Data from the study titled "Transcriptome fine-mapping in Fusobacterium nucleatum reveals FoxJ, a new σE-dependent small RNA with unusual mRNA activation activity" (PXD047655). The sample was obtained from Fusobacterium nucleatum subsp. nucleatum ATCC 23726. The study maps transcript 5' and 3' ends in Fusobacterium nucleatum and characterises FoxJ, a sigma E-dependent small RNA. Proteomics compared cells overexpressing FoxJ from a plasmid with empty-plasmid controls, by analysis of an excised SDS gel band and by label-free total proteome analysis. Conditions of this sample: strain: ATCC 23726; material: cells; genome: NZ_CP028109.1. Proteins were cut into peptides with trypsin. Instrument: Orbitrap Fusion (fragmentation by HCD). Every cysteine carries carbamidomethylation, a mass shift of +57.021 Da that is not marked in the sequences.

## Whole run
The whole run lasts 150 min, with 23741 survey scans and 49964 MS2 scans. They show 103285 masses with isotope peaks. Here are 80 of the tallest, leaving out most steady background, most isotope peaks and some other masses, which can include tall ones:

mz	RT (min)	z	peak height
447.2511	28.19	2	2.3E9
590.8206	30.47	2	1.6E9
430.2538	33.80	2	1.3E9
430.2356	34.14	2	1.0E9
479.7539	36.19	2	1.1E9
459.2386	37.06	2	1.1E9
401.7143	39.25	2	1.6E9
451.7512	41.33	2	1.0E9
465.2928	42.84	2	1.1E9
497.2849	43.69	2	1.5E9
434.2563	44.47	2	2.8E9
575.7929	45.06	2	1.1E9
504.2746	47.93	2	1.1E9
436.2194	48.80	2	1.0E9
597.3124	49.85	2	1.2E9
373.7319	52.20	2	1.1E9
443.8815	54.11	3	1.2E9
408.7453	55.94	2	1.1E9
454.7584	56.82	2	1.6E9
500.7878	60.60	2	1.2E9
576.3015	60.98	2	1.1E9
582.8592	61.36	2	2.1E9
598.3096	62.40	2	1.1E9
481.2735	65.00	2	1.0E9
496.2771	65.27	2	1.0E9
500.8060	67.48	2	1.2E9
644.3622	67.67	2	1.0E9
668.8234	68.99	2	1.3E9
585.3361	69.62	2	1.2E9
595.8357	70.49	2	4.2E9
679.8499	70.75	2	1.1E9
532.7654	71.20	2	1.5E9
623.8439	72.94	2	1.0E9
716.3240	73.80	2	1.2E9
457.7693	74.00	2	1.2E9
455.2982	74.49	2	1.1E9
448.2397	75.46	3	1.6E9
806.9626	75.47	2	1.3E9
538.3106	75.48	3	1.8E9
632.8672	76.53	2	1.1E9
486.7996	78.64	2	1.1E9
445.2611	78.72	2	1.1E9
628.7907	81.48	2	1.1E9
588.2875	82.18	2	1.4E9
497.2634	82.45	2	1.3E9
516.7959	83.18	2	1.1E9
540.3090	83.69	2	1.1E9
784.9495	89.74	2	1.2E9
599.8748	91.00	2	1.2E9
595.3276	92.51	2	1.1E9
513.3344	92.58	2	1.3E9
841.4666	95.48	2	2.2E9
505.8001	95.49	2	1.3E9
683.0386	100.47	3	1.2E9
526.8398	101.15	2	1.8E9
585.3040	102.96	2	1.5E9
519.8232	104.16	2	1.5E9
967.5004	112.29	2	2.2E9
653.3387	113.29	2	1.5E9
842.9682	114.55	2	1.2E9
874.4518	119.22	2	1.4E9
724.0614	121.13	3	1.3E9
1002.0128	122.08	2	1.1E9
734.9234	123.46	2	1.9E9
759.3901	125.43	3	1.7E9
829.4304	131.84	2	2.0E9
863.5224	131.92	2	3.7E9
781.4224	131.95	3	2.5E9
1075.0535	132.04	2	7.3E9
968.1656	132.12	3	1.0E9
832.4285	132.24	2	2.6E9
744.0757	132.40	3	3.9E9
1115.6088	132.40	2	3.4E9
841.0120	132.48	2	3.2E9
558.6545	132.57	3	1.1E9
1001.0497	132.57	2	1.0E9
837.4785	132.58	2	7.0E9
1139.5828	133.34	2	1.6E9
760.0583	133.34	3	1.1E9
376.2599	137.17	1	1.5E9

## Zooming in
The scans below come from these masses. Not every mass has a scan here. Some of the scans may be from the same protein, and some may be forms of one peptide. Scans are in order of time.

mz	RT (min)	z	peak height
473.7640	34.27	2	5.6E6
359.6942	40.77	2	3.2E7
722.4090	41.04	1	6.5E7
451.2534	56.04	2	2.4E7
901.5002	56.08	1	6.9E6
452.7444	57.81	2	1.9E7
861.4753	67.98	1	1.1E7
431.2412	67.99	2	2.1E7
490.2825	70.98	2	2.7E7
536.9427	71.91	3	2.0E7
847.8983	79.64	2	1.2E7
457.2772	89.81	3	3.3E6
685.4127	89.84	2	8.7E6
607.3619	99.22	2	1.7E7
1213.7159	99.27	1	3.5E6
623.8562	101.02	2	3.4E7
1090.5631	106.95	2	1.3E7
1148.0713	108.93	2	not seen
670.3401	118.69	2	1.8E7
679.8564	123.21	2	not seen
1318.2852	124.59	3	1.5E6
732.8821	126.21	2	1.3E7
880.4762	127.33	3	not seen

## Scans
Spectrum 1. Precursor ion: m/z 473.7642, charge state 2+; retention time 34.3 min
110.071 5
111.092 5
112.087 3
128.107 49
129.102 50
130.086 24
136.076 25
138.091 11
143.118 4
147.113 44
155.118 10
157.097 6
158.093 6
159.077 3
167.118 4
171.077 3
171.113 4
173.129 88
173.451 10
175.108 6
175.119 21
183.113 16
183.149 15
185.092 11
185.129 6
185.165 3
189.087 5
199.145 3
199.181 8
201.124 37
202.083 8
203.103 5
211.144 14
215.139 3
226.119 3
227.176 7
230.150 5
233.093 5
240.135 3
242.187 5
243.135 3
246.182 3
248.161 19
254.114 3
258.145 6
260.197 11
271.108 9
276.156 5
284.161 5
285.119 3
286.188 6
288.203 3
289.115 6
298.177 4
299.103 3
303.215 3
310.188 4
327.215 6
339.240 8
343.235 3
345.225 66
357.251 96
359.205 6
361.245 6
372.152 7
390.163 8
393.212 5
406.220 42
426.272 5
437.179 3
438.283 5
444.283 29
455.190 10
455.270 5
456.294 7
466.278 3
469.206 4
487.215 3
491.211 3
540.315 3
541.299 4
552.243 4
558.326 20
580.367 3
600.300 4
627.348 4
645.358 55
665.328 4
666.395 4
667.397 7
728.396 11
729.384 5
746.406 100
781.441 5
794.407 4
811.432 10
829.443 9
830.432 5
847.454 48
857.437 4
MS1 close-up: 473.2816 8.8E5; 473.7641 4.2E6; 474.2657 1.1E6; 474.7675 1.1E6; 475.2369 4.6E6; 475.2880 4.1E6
Marked peaks:
ion	m/z
y1-H2O	129.102
y1-NH3	130.086
y1	147.113
SP-CO internal	157.097
TS-H2O internal	171.077
a2	173.129
TT-CO internal	175.108
b2-H2O	183.113
PL-CO internal	183.149
SP internal	185.092
TS internal	189.087
b2	201.124
SN internal	202.083
TT internal	203.103
PL internal	211.144
y2-H2O	242.187
y2	260.197
b3-H2O	284.161
SNS internal	289.115
SPL internal	298.177
y3-H2O	339.240
y3	357.251
TSNS internal	390.163
y4-H2O	426.272
y4	444.283
y5-H2O	540.315
y5-NH3	541.299
y5	558.326
y6-H2O	627.348
y6	645.358
y7-H2O	728.396
y7-NH3	729.384
y7	746.406
y8-H2O	829.443
y8-NH3	830.432
y8	847.454
Interpretation: VTTSNSPLK
Certainty: almost certain, 99%
Also possible: none in contention
Protein: Uncharacterized protein (HMPREF0397_0735, D5RC00)

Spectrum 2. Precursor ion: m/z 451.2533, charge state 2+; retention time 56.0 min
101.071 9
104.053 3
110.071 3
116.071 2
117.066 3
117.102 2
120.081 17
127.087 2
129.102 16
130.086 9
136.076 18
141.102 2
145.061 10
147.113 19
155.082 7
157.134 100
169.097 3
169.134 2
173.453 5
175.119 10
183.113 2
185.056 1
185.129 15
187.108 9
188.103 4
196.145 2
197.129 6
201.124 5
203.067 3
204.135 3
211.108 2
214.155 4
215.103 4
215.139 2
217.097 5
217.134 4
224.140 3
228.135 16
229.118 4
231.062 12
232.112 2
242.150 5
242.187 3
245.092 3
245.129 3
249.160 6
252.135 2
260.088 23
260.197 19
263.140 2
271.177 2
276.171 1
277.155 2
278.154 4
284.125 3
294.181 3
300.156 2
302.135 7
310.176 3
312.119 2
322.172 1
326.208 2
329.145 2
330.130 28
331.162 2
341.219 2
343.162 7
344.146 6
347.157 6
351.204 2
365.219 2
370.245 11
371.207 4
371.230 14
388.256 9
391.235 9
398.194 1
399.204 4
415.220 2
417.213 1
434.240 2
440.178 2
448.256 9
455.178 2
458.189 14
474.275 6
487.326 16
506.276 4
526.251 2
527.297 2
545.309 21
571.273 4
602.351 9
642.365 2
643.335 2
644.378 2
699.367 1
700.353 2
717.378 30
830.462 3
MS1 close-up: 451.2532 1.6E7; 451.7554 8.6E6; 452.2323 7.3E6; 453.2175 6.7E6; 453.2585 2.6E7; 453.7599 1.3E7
Marked peaks:
ion	m/z
immonium Q	101.071
y1-H2O	129.102
y1-NH3	130.086
y1	147.113
a2	157.134
b2	185.129
y2-H2O	242.187
y2	260.197
b3	300.156
DDV internal	330.130
VQL internal	341.219
DVQ internal	343.162
LDD internal	344.146
y3-H2O	370.245
y3-NH3	371.230
y3	388.256
DDVQ internal	458.189
y4	487.326
y5	602.351
y6-H2O	699.367
y6-NH3	700.353
y6	717.378
y7	830.462
Interpretation: ALDDVQLK
Certainty: almost certain, 99%
Also possible: none in contention
Protein: Galactose/methyl galactoside import ATP-binding protein MglA (mglA, Q8REE1)
Looks chimeric with: SGDVPGPFK (2+, m/z 452.23): b2 145.061, b3 260.088, y2 294.181, y3 391.235, y4 448.256, y5 545.309, y6 644.378

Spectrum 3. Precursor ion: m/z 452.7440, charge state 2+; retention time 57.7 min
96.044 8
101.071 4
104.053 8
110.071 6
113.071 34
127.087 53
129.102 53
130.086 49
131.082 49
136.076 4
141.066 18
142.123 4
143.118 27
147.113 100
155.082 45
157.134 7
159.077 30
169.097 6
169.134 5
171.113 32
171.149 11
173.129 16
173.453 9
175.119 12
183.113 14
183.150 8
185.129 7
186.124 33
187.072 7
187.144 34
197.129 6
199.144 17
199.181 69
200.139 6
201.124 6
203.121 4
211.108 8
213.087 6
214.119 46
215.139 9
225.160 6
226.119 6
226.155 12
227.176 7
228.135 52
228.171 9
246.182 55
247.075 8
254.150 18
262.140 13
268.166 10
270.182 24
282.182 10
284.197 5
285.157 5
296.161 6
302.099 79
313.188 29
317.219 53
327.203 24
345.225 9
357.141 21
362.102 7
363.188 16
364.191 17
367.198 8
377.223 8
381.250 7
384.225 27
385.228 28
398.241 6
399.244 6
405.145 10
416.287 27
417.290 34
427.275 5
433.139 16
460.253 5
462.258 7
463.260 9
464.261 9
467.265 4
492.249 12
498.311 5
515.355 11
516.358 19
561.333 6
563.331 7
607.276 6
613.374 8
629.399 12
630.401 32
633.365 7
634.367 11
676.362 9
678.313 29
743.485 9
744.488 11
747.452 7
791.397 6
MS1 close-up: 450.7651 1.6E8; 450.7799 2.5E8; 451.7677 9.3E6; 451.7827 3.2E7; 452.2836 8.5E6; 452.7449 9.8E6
Marked peaks:
ion	m/z
immonium M	104.053
y1-H2O	129.102
y1-NH3	130.086
y1	147.113
a2	199.181
b2	227.176
y2-H2O	228.171
y2	246.182
y3	377.223
y4	492.249
y5	607.276
y6	678.313
y7	791.397
Interpretation: LIADDMVK
Certainty: almost certain, 99%
Also possible: none in contention
Protein: Putative HPr kinase/phosphorylase (hprK, Q8R5N8)

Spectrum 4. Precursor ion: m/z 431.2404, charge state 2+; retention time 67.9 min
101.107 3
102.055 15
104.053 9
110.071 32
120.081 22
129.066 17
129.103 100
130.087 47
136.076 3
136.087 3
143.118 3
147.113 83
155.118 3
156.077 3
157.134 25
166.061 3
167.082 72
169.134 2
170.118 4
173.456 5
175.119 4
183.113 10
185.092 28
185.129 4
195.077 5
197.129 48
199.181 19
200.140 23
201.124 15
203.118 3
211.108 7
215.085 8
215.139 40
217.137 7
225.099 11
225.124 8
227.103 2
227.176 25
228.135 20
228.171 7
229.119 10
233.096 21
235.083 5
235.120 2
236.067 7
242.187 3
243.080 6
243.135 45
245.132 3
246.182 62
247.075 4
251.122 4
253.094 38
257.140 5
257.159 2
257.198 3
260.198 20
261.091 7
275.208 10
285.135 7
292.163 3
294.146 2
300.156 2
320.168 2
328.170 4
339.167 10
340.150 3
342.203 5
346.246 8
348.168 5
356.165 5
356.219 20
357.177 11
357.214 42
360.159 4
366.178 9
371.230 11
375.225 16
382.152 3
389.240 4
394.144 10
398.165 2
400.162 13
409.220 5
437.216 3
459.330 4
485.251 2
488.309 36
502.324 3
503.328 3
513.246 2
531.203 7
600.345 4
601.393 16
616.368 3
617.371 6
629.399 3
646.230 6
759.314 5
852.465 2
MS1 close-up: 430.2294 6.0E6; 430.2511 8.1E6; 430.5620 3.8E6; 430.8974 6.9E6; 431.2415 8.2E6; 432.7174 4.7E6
Marked peaks:
ion	m/z
immonium K	101.107
a1	102.055
immonium M	104.053
y1-H2O	129.103
y1-NH3	130.087
y1	147.113
y2-H2O	228.171
a2	233.096
b2-H2O	243.080
y2	246.182
b2	261.091
LEV internal	342.203
b3-H2O	356.165
ILE internal	356.219
y3-H2O	357.214
y3	375.225
y4	488.309
y5	601.393
Interpretation: EMILEVK
Certainty: almost certain, 99%
Also possible: none in contention
Protein: Galactose/methyl galactoside import ATP-binding protein MglA (mglA, Q8REE1)

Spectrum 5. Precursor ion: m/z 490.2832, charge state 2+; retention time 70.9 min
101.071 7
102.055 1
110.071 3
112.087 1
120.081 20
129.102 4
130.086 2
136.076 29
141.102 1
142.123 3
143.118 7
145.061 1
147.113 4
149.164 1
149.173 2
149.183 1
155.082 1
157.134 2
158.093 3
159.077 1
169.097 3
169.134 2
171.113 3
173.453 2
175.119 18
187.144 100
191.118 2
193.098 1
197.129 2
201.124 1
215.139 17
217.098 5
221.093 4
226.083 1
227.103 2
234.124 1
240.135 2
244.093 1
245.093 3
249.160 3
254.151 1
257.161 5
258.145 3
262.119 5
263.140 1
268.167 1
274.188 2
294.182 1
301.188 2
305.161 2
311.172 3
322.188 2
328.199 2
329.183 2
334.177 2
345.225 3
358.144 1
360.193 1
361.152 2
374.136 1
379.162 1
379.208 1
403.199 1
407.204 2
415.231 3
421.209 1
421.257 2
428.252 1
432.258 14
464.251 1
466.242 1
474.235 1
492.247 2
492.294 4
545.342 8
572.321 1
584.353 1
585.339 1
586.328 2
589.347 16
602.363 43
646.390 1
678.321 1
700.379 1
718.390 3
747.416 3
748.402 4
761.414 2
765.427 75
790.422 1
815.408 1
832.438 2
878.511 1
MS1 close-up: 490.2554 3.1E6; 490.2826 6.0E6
Marked peaks:
ion	m/z
immonium R-NH3	112.087
immonium Y	136.076
GL-CO internal	143.118
y1-NH3	158.093
SA internal	159.077
GL internal	171.113
y1	175.119
a2	187.144
YG-CO internal	193.098
b2-H2O	197.129
LS internal	201.124
b2	215.139
YG internal	221.093
GLS-H2O internal	240.135
y2-NH3	257.161
GLS internal	258.145
y2	274.188
y3-NH3	328.199
GLSA internal	329.183
LYG internal	334.177
y3	345.225
b3-H2O	360.193
y4-NH3	415.231
YGLS internal	421.209
y4	432.258
y5	545.342
y6-H2O	584.353
y6-NH3	585.339
y6	602.363
y7-H2O	747.416
y7-NH3	748.402
y7	765.427
y8	878.511
Interpretation: TLYGLSAVR
Certainty: almost certain, 99%
Also possible: none in contention
Protein: Putative HPr kinase/phosphorylase (hprK, Q8R5N8)

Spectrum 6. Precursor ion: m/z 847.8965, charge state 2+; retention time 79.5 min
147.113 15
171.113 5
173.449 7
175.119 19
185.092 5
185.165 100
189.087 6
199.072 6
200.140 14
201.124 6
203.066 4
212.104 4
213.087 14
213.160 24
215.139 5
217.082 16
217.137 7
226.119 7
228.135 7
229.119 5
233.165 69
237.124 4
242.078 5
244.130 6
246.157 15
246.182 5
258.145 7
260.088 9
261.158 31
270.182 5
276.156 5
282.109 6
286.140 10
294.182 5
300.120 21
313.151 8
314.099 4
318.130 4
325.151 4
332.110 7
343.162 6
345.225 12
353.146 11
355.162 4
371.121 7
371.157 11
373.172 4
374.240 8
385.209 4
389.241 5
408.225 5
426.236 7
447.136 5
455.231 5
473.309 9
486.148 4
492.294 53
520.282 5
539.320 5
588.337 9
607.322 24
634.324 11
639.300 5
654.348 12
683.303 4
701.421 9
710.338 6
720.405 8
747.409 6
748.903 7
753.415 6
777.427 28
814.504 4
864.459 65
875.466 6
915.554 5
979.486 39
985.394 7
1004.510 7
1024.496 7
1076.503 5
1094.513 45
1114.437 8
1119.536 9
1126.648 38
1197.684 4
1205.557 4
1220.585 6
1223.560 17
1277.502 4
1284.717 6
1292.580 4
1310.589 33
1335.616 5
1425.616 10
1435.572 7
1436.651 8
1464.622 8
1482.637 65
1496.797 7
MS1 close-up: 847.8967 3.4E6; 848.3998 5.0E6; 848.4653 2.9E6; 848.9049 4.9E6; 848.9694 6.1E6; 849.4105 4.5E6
Marked peaks:
ion	m/z
IG internal	171.113
y1	175.119
a2	185.165
SE-CO internal	189.087
SE-H2O internal	199.072
ID-CO internal	201.124
DS internal	203.066
b2	213.160
SE internal	217.082
ID internal	229.119
GDS-H2O internal	242.078
y2	246.157
SGI internal	258.145
GDS internal	260.088
b3	270.182
IGD internal	286.140
DSE-H2O internal	314.099
DSE internal	332.110
y3	345.225
IGDS internal	373.172
b4	385.209
DSED internal	447.136
y4	492.294
y5	607.322
y6	720.405
y7	777.427
y8	864.459
y9	979.486
y10-H2O	1076.503
y10	1094.513
y11	1223.560
y12-H2O	1292.580
y12	1310.589
y13	1425.616
y14-H2O	1464.622
y14	1482.637
Interpretation: VIGDSEDDSGIDFVAR
Certainty: almost certain, 99%
Also possible: none in contention
Protein: Uncharacterized protein (HMPREF0397_0735, D5RC00)

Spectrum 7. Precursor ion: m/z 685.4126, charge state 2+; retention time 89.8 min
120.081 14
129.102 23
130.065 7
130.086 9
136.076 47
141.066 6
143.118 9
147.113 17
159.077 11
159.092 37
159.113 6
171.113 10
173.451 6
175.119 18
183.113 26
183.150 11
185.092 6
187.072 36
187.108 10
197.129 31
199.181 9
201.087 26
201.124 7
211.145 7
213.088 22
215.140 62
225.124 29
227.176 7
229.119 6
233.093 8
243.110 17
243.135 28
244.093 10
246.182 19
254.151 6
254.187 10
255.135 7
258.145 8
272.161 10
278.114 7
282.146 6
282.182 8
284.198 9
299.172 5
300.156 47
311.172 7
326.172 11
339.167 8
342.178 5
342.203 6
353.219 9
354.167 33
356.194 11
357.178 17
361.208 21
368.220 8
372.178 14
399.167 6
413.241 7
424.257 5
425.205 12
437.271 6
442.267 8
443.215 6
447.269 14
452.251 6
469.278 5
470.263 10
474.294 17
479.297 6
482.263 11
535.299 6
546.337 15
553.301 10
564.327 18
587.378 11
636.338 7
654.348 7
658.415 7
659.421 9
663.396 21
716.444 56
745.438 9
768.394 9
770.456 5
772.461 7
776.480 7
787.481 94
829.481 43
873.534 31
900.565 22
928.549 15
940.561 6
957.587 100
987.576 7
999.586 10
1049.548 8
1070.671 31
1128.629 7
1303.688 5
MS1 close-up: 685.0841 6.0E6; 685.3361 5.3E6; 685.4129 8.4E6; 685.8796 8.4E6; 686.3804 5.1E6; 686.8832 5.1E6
Marked peaks:
ion	m/z
a2	159.077
y1	175.119
b2	187.072
a3	272.161
b3-H2O	282.146
ILG internal	284.198
GIAG internal	299.172
b3	300.156
b4	413.241
a5	442.267
y4	447.269
b5-H2O	452.251
b5	470.263
y10^2	479.297
y5	546.337
y6	659.421
y7	716.444
y8-NH3	770.456
y8	787.481
y9	900.565
y10-NH3	940.561
y10	957.587
y11	1070.671
Interpretation: GEILGIAGLVGSKR
Certainty: almost certain, 99%
Also possible: none in contention
Protein: Galactose/methyl galactoside import ATP-binding protein MglA (mglA, Q8REE1)
Looks chimeric with: ELEAVGNALIDVK (2+, m/z 685.88): y1 147.113, b2 243.135, y2 246.182, y3 361.208, b3 372.178, b4 443.215, y4 474.294, y5 587.378, y6 658.415, y7 772.461, y8 829.481, y9 928.549, y10 999.586, y11 1128.629

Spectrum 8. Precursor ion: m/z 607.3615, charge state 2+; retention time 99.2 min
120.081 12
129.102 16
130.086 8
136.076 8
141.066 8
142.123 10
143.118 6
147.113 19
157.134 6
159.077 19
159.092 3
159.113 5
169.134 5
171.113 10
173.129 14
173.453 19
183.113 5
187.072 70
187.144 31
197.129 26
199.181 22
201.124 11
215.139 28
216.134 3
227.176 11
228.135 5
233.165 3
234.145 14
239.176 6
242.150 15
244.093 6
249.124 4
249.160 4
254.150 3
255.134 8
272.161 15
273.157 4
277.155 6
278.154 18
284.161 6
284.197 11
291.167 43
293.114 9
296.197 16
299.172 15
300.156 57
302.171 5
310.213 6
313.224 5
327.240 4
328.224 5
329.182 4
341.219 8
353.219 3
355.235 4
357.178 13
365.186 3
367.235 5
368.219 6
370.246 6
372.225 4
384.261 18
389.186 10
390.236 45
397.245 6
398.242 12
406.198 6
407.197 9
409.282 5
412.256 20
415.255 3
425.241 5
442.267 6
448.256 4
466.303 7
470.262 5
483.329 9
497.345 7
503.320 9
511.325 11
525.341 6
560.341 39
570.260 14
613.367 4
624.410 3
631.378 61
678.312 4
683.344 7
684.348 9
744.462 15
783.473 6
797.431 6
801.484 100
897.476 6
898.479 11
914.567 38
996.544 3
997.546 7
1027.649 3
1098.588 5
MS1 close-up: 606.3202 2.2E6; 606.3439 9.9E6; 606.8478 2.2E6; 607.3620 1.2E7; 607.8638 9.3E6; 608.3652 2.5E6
Compared with scan 7, this peptide measures about 156.10 Da lighter. Shared peaks include scan 7's b2, b3 and b5. Shifted by that mass: scan 7's y4 to 291.167 (y3 here), y5 to 390.236 (y4 here), y6 to 503.320 (y5 here), y7 to 560.341 (y6 here), y8 to 631.378 (y7 here).
Marked peaks:
ion	m/z
y1-H2O	129.102
y1-NH3	130.086
LG-CO internal	143.118
y1	147.113
a2	159.077
LG internal	171.113
b2	187.072
IL-CO internal	199.181
y2-H2O	216.134
IL internal	227.176
y2	234.145
GIA internal	242.150
a3	272.161
y3-H2O	273.157
ILG internal	284.197
y3	291.167
GIAG internal	299.172
b3	300.156
AGLV internal	341.219
LGIA internal	355.235
y4-H2O	372.225
y4	390.236
a5	442.267
b5	470.262
y5	503.320
y6	560.341
y7-H2O	613.367
y7	631.378
y8	744.462
y9-H2O	783.473
y9	801.484
y10	914.567
y11	1027.649
Interpretation: GEILGIAGLVGSK
Certainty: almost certain, 99%
Also possible: none in contention
Protein: Galactose/methyl galactoside import ATP-binding protein MglA (mglA, Q8REE1)
Looks chimeric with: ITVTLIYEMK (2+, m/z 605.84): b2 215.139, y2 278.154, y3 407.197, b4 415.255, y4 570.260, y5 683.344, y7 897.476, y8 996.544

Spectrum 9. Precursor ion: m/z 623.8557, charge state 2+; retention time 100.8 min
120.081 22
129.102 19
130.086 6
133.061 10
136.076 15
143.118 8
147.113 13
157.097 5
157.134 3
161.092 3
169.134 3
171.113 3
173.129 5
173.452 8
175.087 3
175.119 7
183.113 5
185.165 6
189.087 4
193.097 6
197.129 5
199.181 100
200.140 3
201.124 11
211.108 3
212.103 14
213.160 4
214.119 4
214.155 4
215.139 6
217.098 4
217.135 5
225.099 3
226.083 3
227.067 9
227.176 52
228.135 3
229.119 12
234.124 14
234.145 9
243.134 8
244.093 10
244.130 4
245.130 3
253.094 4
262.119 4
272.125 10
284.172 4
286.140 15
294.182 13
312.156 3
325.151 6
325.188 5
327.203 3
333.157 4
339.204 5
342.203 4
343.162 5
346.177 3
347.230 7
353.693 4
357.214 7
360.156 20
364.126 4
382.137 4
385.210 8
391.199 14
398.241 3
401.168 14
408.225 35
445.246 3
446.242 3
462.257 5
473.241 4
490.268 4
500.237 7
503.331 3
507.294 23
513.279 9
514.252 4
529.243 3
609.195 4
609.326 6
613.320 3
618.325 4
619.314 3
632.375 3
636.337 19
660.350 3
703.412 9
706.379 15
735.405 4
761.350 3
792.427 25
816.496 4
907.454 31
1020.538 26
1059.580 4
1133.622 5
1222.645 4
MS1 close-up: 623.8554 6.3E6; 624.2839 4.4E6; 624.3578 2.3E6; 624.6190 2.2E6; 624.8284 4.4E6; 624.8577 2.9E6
Marked peaks:
ion	m/z
immonium F	120.081
y1-H2O	129.102
y1-NH3	130.086
y1	147.113
GV internal	157.097
a2	199.181
LD-CO internal	201.124
VN internal	214.119
b2	227.176
LD internal	229.119
NF-CO internal	234.124
NF internal	262.119
DGV internal	272.125
LDG internal	286.140
y2	294.182
EVN-H2O internal	325.151
LLD internal	342.203
EVN internal	343.162
LDGV internal	385.210
y3-NH3	391.199
DGVE internal	401.168
y3	408.225
y4-NH3	490.268
y4	507.294
y5-H2O	618.325
y5-NH3	619.314
y5	636.337
y6	735.405
y7	792.427
y8	907.454
y9	1020.538
y10	1133.622
Interpretation: ILLDGVEVNFK
Certainty: almost certain, 99%
Also possible: none in contention
Protein: Galactose/methyl galactoside import ATP-binding protein MglA (mglA, Q8REE1)
Looks chimeric with: TSMPNIYNELAETVKR (3+, m/z 622.65): y1 175.119, b2 189.087, y4 503.331, y5 632.375, y6 703.412, y7 816.496, y9 1059.580, y10 1222.645

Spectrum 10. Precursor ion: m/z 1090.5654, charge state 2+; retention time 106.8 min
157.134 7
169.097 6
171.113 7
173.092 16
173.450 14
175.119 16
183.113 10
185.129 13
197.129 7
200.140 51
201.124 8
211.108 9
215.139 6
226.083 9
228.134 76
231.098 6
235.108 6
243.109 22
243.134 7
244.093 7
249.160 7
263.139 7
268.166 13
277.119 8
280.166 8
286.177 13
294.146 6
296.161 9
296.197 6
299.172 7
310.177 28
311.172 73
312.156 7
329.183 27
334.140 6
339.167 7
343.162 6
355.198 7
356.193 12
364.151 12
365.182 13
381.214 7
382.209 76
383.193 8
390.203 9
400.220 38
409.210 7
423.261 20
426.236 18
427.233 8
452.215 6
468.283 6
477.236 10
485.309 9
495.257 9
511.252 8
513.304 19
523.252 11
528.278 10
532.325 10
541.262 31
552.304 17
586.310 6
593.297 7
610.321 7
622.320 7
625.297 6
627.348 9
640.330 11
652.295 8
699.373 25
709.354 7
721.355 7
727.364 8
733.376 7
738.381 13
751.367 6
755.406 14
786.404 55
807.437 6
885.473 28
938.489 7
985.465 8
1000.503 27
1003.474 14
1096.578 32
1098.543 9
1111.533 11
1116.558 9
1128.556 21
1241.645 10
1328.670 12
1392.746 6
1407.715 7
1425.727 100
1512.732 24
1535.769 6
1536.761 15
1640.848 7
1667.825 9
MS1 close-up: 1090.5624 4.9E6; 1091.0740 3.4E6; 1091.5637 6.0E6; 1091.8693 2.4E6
Marked peaks:
ion	m/z
AL-CO internal	157.134
TA internal	173.092
SI-H2O internal	183.113
AL internal	185.129
LT-H2O internal	197.129
a2	200.140
SI internal	201.124
b2-NH3	211.108
LT internal	215.139
b2	228.134
SF internal	235.108
NQ internal	243.109
EL internal	243.134
QD internal	244.093
LTA-H2O internal	268.166
FE internal	277.119
LTA internal	286.177
ALN internal	299.172
y2	310.177
b3-H2O	311.172
b3-NH3	312.156
b3	329.183
QDV internal	343.162
LNQ internal	356.193
SFE internal	364.151
b4-H2O	382.209
b4-NH3	383.193
FEL internal	390.203
b4	400.220
y3	423.261
QPSI internal	426.236
ALNQ internal	427.233
SFEL internal	477.236
a5	485.309
b5	513.304
PSIQD internal	541.262
y4	552.304
b6-NH3	610.321
b6	627.348
PSIQDV internal	640.330
y5	699.373
b7-NH3	738.381
b7	755.406
y6	786.404
y7	885.473
y8	1000.503
y9-NH3	1111.533
y9	1128.556
y10	1241.645
y11	1328.670
y12-H2O	1407.715
y12	1425.727
y13-H2O	1535.769
y13-NH3	1536.761
y14	1667.825
Interpretation: NLTALNQPSIQDVSFELYK
Certainty: almost certain, 99%
Also possible: none in contention
Protein: Galactose/methyl galactoside import ATP-binding protein MglA (mglA, Q8REE1)

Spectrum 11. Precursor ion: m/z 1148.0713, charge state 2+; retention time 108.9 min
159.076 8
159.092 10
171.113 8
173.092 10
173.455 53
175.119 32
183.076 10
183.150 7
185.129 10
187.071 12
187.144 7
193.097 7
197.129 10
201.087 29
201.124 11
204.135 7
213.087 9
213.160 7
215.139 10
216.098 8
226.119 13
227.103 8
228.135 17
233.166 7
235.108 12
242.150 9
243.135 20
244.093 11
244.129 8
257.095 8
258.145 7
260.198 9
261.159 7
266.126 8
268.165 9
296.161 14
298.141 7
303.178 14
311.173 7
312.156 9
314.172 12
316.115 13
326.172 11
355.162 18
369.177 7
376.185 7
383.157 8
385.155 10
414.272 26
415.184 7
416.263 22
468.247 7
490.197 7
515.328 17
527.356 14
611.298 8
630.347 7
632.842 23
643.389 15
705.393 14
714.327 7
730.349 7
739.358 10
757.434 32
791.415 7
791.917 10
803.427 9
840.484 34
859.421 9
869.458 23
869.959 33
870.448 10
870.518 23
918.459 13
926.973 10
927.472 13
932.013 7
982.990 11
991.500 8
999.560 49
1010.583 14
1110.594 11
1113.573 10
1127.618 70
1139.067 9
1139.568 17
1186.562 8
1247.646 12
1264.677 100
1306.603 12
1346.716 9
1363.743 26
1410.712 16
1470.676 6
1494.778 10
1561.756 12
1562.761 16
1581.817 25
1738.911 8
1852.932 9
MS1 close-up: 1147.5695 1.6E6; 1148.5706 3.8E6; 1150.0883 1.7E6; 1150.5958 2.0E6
Marked peaks:
ion	m/z
a2	173.092
y1	175.119
b2-H2O	183.076
AL internal	185.129
b2	201.087
VL internal	213.160
LE-CO internal	215.139
GVS-H2O internal	226.119
LN internal	228.135
LQ internal	242.150
LE internal	243.135
GVS internal	244.129
HQ internal	266.126
b3-H2O	296.161
y2	303.178
b3	314.172
LEN(+0.98)G internal	415.184
y3	416.263
y4	515.328
y10^2	632.842
y5	643.389
b7	714.327
y6	757.434
y13^2	791.415
y13^2 M+1	791.917
y15^2	869.458
y15^2 M+1	869.959
y7	870.518
y16-NH3^2	918.459
y16^2	926.973
y16^2 M+1	927.472
y17^2	991.500
y8	999.560
y9-NH3	1110.594
y9	1127.618
parent-H2O^2	1139.067
parent-NH3^2	1139.568
y10-NH3	1247.646
y10	1264.677
y11-NH3	1346.716
y11	1363.743
y12	1494.778
y13	1581.817
y16	1852.932
Interpretation: EALEN(+0.98)GVSMVHQELNQVLQR
Certainty: almost certain, 98%
Also possible: none in contention
Protein: Galactose/methyl galactoside import ATP-binding protein MglA (mglA, Q8REE1)

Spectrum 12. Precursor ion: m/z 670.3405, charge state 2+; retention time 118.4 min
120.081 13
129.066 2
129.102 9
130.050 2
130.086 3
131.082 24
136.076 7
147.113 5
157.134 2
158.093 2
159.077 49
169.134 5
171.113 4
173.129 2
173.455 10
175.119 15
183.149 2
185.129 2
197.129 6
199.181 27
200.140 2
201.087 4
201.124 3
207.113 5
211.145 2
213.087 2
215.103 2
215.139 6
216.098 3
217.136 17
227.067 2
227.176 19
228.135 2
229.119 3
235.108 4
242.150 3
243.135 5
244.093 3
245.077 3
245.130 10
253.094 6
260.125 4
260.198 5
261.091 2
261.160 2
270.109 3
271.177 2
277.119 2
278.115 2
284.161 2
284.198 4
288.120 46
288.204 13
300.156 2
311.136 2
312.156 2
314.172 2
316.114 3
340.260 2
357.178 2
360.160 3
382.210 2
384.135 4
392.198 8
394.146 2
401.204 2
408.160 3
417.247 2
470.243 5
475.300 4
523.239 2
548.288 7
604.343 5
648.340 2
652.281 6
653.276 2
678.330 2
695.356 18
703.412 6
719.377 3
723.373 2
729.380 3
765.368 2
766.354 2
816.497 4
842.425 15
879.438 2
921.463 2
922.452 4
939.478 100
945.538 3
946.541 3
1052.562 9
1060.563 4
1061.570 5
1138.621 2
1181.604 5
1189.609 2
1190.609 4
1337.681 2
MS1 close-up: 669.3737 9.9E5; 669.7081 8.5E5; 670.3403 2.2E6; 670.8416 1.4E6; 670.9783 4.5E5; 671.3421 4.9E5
Marked peaks:
ion	m/z
immonium F	120.081
a2	131.082
y1-NH3	158.093
b2	159.077
y1	175.119
LP-CO internal	183.149
AE internal	201.087
LP internal	211.145
EL-CO internal	215.139
PF-CO internal	217.136
EL internal	243.135
PF internal	245.130
a3	260.125
ME internal	261.091
b3-H2O	270.109
y2-NH3	271.177
b3	288.120
y2	288.204
AEL internal	314.172
PFF internal	392.198
b4	401.204
FME internal	408.160
y3	417.247
y7^2	470.243
PFFM internal	523.239
y4	548.288
PFFME internal	652.281
y5-NH3	678.330
y5	695.356
PFFMEI internal	765.368
y6	842.425
y7-H2O	921.463
y7-NH3	922.452
y7	939.478
y8	1052.562
y9	1181.604
Interpretation: SAELPFFMEIR
Certainty: almost certain, 99%
Also possible: none in contention
Protein: Putative HPr kinase/phosphorylase (hprK, Q8R5N8)

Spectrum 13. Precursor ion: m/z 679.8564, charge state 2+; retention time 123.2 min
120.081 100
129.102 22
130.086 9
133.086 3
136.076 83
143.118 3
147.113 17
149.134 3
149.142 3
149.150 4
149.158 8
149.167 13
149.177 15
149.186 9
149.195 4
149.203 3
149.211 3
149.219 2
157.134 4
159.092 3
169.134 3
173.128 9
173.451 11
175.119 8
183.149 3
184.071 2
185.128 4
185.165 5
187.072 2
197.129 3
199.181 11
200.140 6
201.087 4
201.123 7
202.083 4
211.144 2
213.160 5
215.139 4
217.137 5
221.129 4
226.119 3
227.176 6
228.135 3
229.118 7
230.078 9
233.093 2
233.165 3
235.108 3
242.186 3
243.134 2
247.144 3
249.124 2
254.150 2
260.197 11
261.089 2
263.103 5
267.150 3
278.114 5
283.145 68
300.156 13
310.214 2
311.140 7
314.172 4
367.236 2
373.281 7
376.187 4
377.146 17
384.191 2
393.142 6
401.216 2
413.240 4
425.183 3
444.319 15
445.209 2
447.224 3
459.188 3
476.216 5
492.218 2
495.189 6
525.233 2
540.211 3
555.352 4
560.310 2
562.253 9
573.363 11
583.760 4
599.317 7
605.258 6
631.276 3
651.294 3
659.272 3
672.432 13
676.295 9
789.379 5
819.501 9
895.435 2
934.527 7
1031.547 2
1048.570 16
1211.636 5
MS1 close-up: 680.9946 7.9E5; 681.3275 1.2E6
Marked peaks:
ion	m/z
immonium F	120.081
y1-H2O	129.102
y1-NH3	130.086
immonium Y	136.076
y1	147.113
AL-CO internal	157.134
AL internal	185.128
LL-CO internal	199.181
EA internal	201.087
VE-CO internal	201.123
ND-CO internal	202.083
LL internal	227.176
VE internal	229.118
ND internal	230.078
DF-CO internal	235.108
y2-H2O	242.186
FV internal	247.144
y2	260.197
DF internal	263.103
YN internal	278.114
a2	283.145
VEA internal	300.156
b2	311.140
EAL internal	314.172
y3	373.281
FVE internal	376.187
NDF internal	377.146
YND internal	393.142
VEAL internal	413.240
b3	425.183
y4	444.319
FVEA internal	447.224
NDFV internal	476.216
b4	540.211
y5-H2O	555.352
y5	573.363
y6	672.432
y7	819.501
y8	934.527
y9-NH3	1031.547
y9	1048.570
y10	1211.636
Interpretation: FYNDFVEALLK
Certainty: almost certain, 99%
Also possible: none in contention
Protein: Coproporphyrinogen dehydrogenase HemZ (hemZ, D5RF96)

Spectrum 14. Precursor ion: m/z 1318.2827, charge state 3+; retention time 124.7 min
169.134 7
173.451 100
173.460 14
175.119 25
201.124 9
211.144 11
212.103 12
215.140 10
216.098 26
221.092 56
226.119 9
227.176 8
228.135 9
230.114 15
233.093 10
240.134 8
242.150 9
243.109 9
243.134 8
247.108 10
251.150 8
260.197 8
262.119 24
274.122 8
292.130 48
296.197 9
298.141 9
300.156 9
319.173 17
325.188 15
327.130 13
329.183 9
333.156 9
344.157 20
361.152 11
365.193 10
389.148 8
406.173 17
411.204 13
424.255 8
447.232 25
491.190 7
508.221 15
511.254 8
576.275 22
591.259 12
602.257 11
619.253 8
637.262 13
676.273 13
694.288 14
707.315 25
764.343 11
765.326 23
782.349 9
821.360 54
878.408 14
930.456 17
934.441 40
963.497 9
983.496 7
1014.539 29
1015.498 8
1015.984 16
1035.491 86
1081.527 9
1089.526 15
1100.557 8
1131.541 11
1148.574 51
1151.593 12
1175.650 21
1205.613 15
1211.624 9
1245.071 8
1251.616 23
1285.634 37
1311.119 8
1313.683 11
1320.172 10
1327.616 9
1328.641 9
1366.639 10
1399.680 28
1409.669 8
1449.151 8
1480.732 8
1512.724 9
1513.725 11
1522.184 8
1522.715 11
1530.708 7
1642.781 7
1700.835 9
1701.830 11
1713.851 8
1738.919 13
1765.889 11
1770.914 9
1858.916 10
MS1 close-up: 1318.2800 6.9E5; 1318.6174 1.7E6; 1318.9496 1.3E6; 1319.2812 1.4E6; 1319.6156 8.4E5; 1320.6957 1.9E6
Marked peaks: none
Interpretation: unidentified

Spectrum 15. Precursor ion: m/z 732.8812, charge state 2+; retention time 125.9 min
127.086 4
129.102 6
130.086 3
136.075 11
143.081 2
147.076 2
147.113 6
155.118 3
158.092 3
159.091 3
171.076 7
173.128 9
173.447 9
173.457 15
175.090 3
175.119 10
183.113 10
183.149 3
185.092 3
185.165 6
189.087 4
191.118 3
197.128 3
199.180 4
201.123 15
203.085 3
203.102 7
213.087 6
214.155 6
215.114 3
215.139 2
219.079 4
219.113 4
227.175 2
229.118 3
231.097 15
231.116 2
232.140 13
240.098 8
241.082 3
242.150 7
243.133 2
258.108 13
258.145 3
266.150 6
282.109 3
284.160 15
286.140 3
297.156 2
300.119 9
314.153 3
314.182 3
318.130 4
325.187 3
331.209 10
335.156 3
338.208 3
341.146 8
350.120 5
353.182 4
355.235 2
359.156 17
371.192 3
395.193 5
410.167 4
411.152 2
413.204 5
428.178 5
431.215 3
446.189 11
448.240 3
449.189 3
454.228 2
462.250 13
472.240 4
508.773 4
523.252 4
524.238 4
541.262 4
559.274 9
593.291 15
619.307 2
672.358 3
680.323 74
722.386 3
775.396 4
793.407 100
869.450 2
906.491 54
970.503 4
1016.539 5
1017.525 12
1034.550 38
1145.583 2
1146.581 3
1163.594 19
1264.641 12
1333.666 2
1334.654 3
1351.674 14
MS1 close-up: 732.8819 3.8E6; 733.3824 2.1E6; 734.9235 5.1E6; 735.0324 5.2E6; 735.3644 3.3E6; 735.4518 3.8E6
Marked peaks:
ion	m/z
y1-NH3	158.092
ST-H2O internal	171.076
a2	173.128
y1	175.119
b2-H2O	183.113
ST internal	189.087
II-CO internal	199.180
b2	201.123
TE-CO internal	203.102
TE-H2O internal	213.087
QI-CO internal	214.155
y2-NH3	215.114
SM internal	219.079
II internal	227.175
TE internal	231.097
MV internal	231.116
y2	232.140
EQ-H2O internal	240.098
QI internal	242.150
EQ internal	258.108
b3-H2O	284.160
STE-H2O internal	300.119
y3-NH3	314.182
STE internal	318.130
y3	331.209
TEQ-H2O internal	341.146
SMM internal	350.120
EQI-H2O internal	353.182
QII internal	355.235
TEQ internal	359.156
EQI internal	371.192
b4-H2O	413.204
b4	431.215
STEQ internal	446.189
SMMV internal	449.189
y4	462.250
TEQI internal	472.240
y9-H2O^2	508.773
b5-H2O	541.262
b5	559.274
y5	593.291
b6	672.358
y6	680.323
y7-H2O	775.396
y7	793.407
y8	906.491
y9-H2O	1016.539
y9-NH3	1017.525
y9	1034.550
y10-H2O	1145.583
y10	1163.594
y11	1264.641
y12-H2O	1333.666
y12-NH3	1334.654
y12	1351.674
Interpretation: ISTEQIISMMVGR
Certainty: almost certain, 99%
Also possible: none in contention
Protein: Galactose/methyl galactoside import ATP-binding protein MglA (mglA, Q8REE1)

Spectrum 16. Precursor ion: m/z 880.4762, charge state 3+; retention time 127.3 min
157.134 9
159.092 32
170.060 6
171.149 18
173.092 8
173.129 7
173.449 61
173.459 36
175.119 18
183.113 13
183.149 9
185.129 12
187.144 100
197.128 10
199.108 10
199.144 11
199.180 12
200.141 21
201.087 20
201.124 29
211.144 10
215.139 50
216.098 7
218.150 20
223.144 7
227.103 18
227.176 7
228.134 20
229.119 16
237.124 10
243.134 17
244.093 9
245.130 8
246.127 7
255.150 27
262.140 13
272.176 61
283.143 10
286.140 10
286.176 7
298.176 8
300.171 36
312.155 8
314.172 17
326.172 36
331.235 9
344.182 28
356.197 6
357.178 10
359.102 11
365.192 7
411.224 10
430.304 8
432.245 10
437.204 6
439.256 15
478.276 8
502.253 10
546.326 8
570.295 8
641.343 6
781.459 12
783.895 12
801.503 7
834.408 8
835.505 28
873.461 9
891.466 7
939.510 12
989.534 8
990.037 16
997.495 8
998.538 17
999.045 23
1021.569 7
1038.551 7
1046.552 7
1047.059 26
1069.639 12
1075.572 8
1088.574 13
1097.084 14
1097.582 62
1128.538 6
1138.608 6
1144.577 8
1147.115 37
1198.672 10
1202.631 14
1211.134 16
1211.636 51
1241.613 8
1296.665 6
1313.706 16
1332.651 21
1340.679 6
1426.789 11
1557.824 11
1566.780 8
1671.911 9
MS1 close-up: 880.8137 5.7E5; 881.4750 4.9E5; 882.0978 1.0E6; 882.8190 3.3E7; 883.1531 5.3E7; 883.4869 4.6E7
Marked peaks:
ion	m/z
immonium W	159.092
y2-H2O	200.141
y2-NH3	201.124
y2	218.150
a2	272.176
GID internal	286.140
b2	300.171
PEV internal	326.172
y3	331.235
LTE internal	344.182
y4	430.304
PEVL internal	439.256
y9-NH3^2	478.276
PEVLM internal	570.295
y18-H2O^2	989.534
y18-NH3^2	990.037
y18^2	998.538
y18^2 M+1	999.045
b18-H2O^2	1038.551
y10	1069.639
y11	1198.672
b21-NH3^2	1202.631
b21^2	1211.134
b21^2 M+1	1211.636
y12-NH3	1296.665
y12	1313.706
y13	1426.789
y14	1557.824
Interpretation: WLLTEPEVLMLDEPTRGIDVLAK at M+1
Certainty: highly likely, 90%
Also possible: none in contention
Protein: Galactose/methyl galactoside import ATP-binding protein MglA (mglA, Q8REE1)

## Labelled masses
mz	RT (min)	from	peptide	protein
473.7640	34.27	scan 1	VTTSNSPLK	Uncharacterized protein (D5RC00)
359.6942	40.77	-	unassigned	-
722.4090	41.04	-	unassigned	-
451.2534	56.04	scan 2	ALDDVQLK	mglA
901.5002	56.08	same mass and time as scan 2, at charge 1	ALDDVQLK	mglA
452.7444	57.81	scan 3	LIADDMVK	hprK
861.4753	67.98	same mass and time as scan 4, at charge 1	EMILEVK	mglA
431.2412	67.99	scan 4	EMILEVK	mglA
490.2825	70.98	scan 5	TLYGLSAVR	hprK
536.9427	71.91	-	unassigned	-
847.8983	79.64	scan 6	VIGDSEDDSGIDFVAR	Uncharacterized protein (D5RC00)
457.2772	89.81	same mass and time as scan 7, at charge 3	GEILGIAGLVGSKR	mglA
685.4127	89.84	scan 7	GEILGIAGLVGSKR	mglA
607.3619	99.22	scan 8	GEILGIAGLVGSK	mglA
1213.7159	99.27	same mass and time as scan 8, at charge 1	GEILGIAGLVGSK	mglA
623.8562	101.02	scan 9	ILLDGVEVNFK	mglA
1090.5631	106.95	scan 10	NLTALNQPSIQDVSFELYK	mglA
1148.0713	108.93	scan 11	EALEN(+0.98)GVSMVHQELNQVLQR	mglA
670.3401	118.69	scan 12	SAELPFFMEIR	hprK
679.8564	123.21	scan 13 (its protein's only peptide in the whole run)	FYNDFVEALLK	hemZ (rests on one peptide)
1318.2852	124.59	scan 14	unassigned	-
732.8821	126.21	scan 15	ISTEQIISMMVGR	mglA
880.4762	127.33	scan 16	WLLTEPEVLMLDEPTRGIDVLAK at M+1	mglA

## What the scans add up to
- Scans 1 and 6: 2 peptides of Uncharacterized protein (HMPREF0397_0735, D5RC00). These scans cover residues 81-89 and 115-130 of its 130 residues.
- Scans 2, 4, 7, 8, 9, 10, 11, 15 and 16: 9 peptides of Galactose/methyl galactoside import ATP-binding protein MglA (mglA, Q8REE1). These scans cover residues 22-29, 64-74, 78-97, 230-242, 257-296 and 414-436 of its 500 residues.
- Scans 3, 5 and 12: 3 peptides of Putative HPr kinase/phosphorylase (hprK, Q8R5N8). These scans cover residues 500-507, 520-530 and 539-547 of its 615 residues.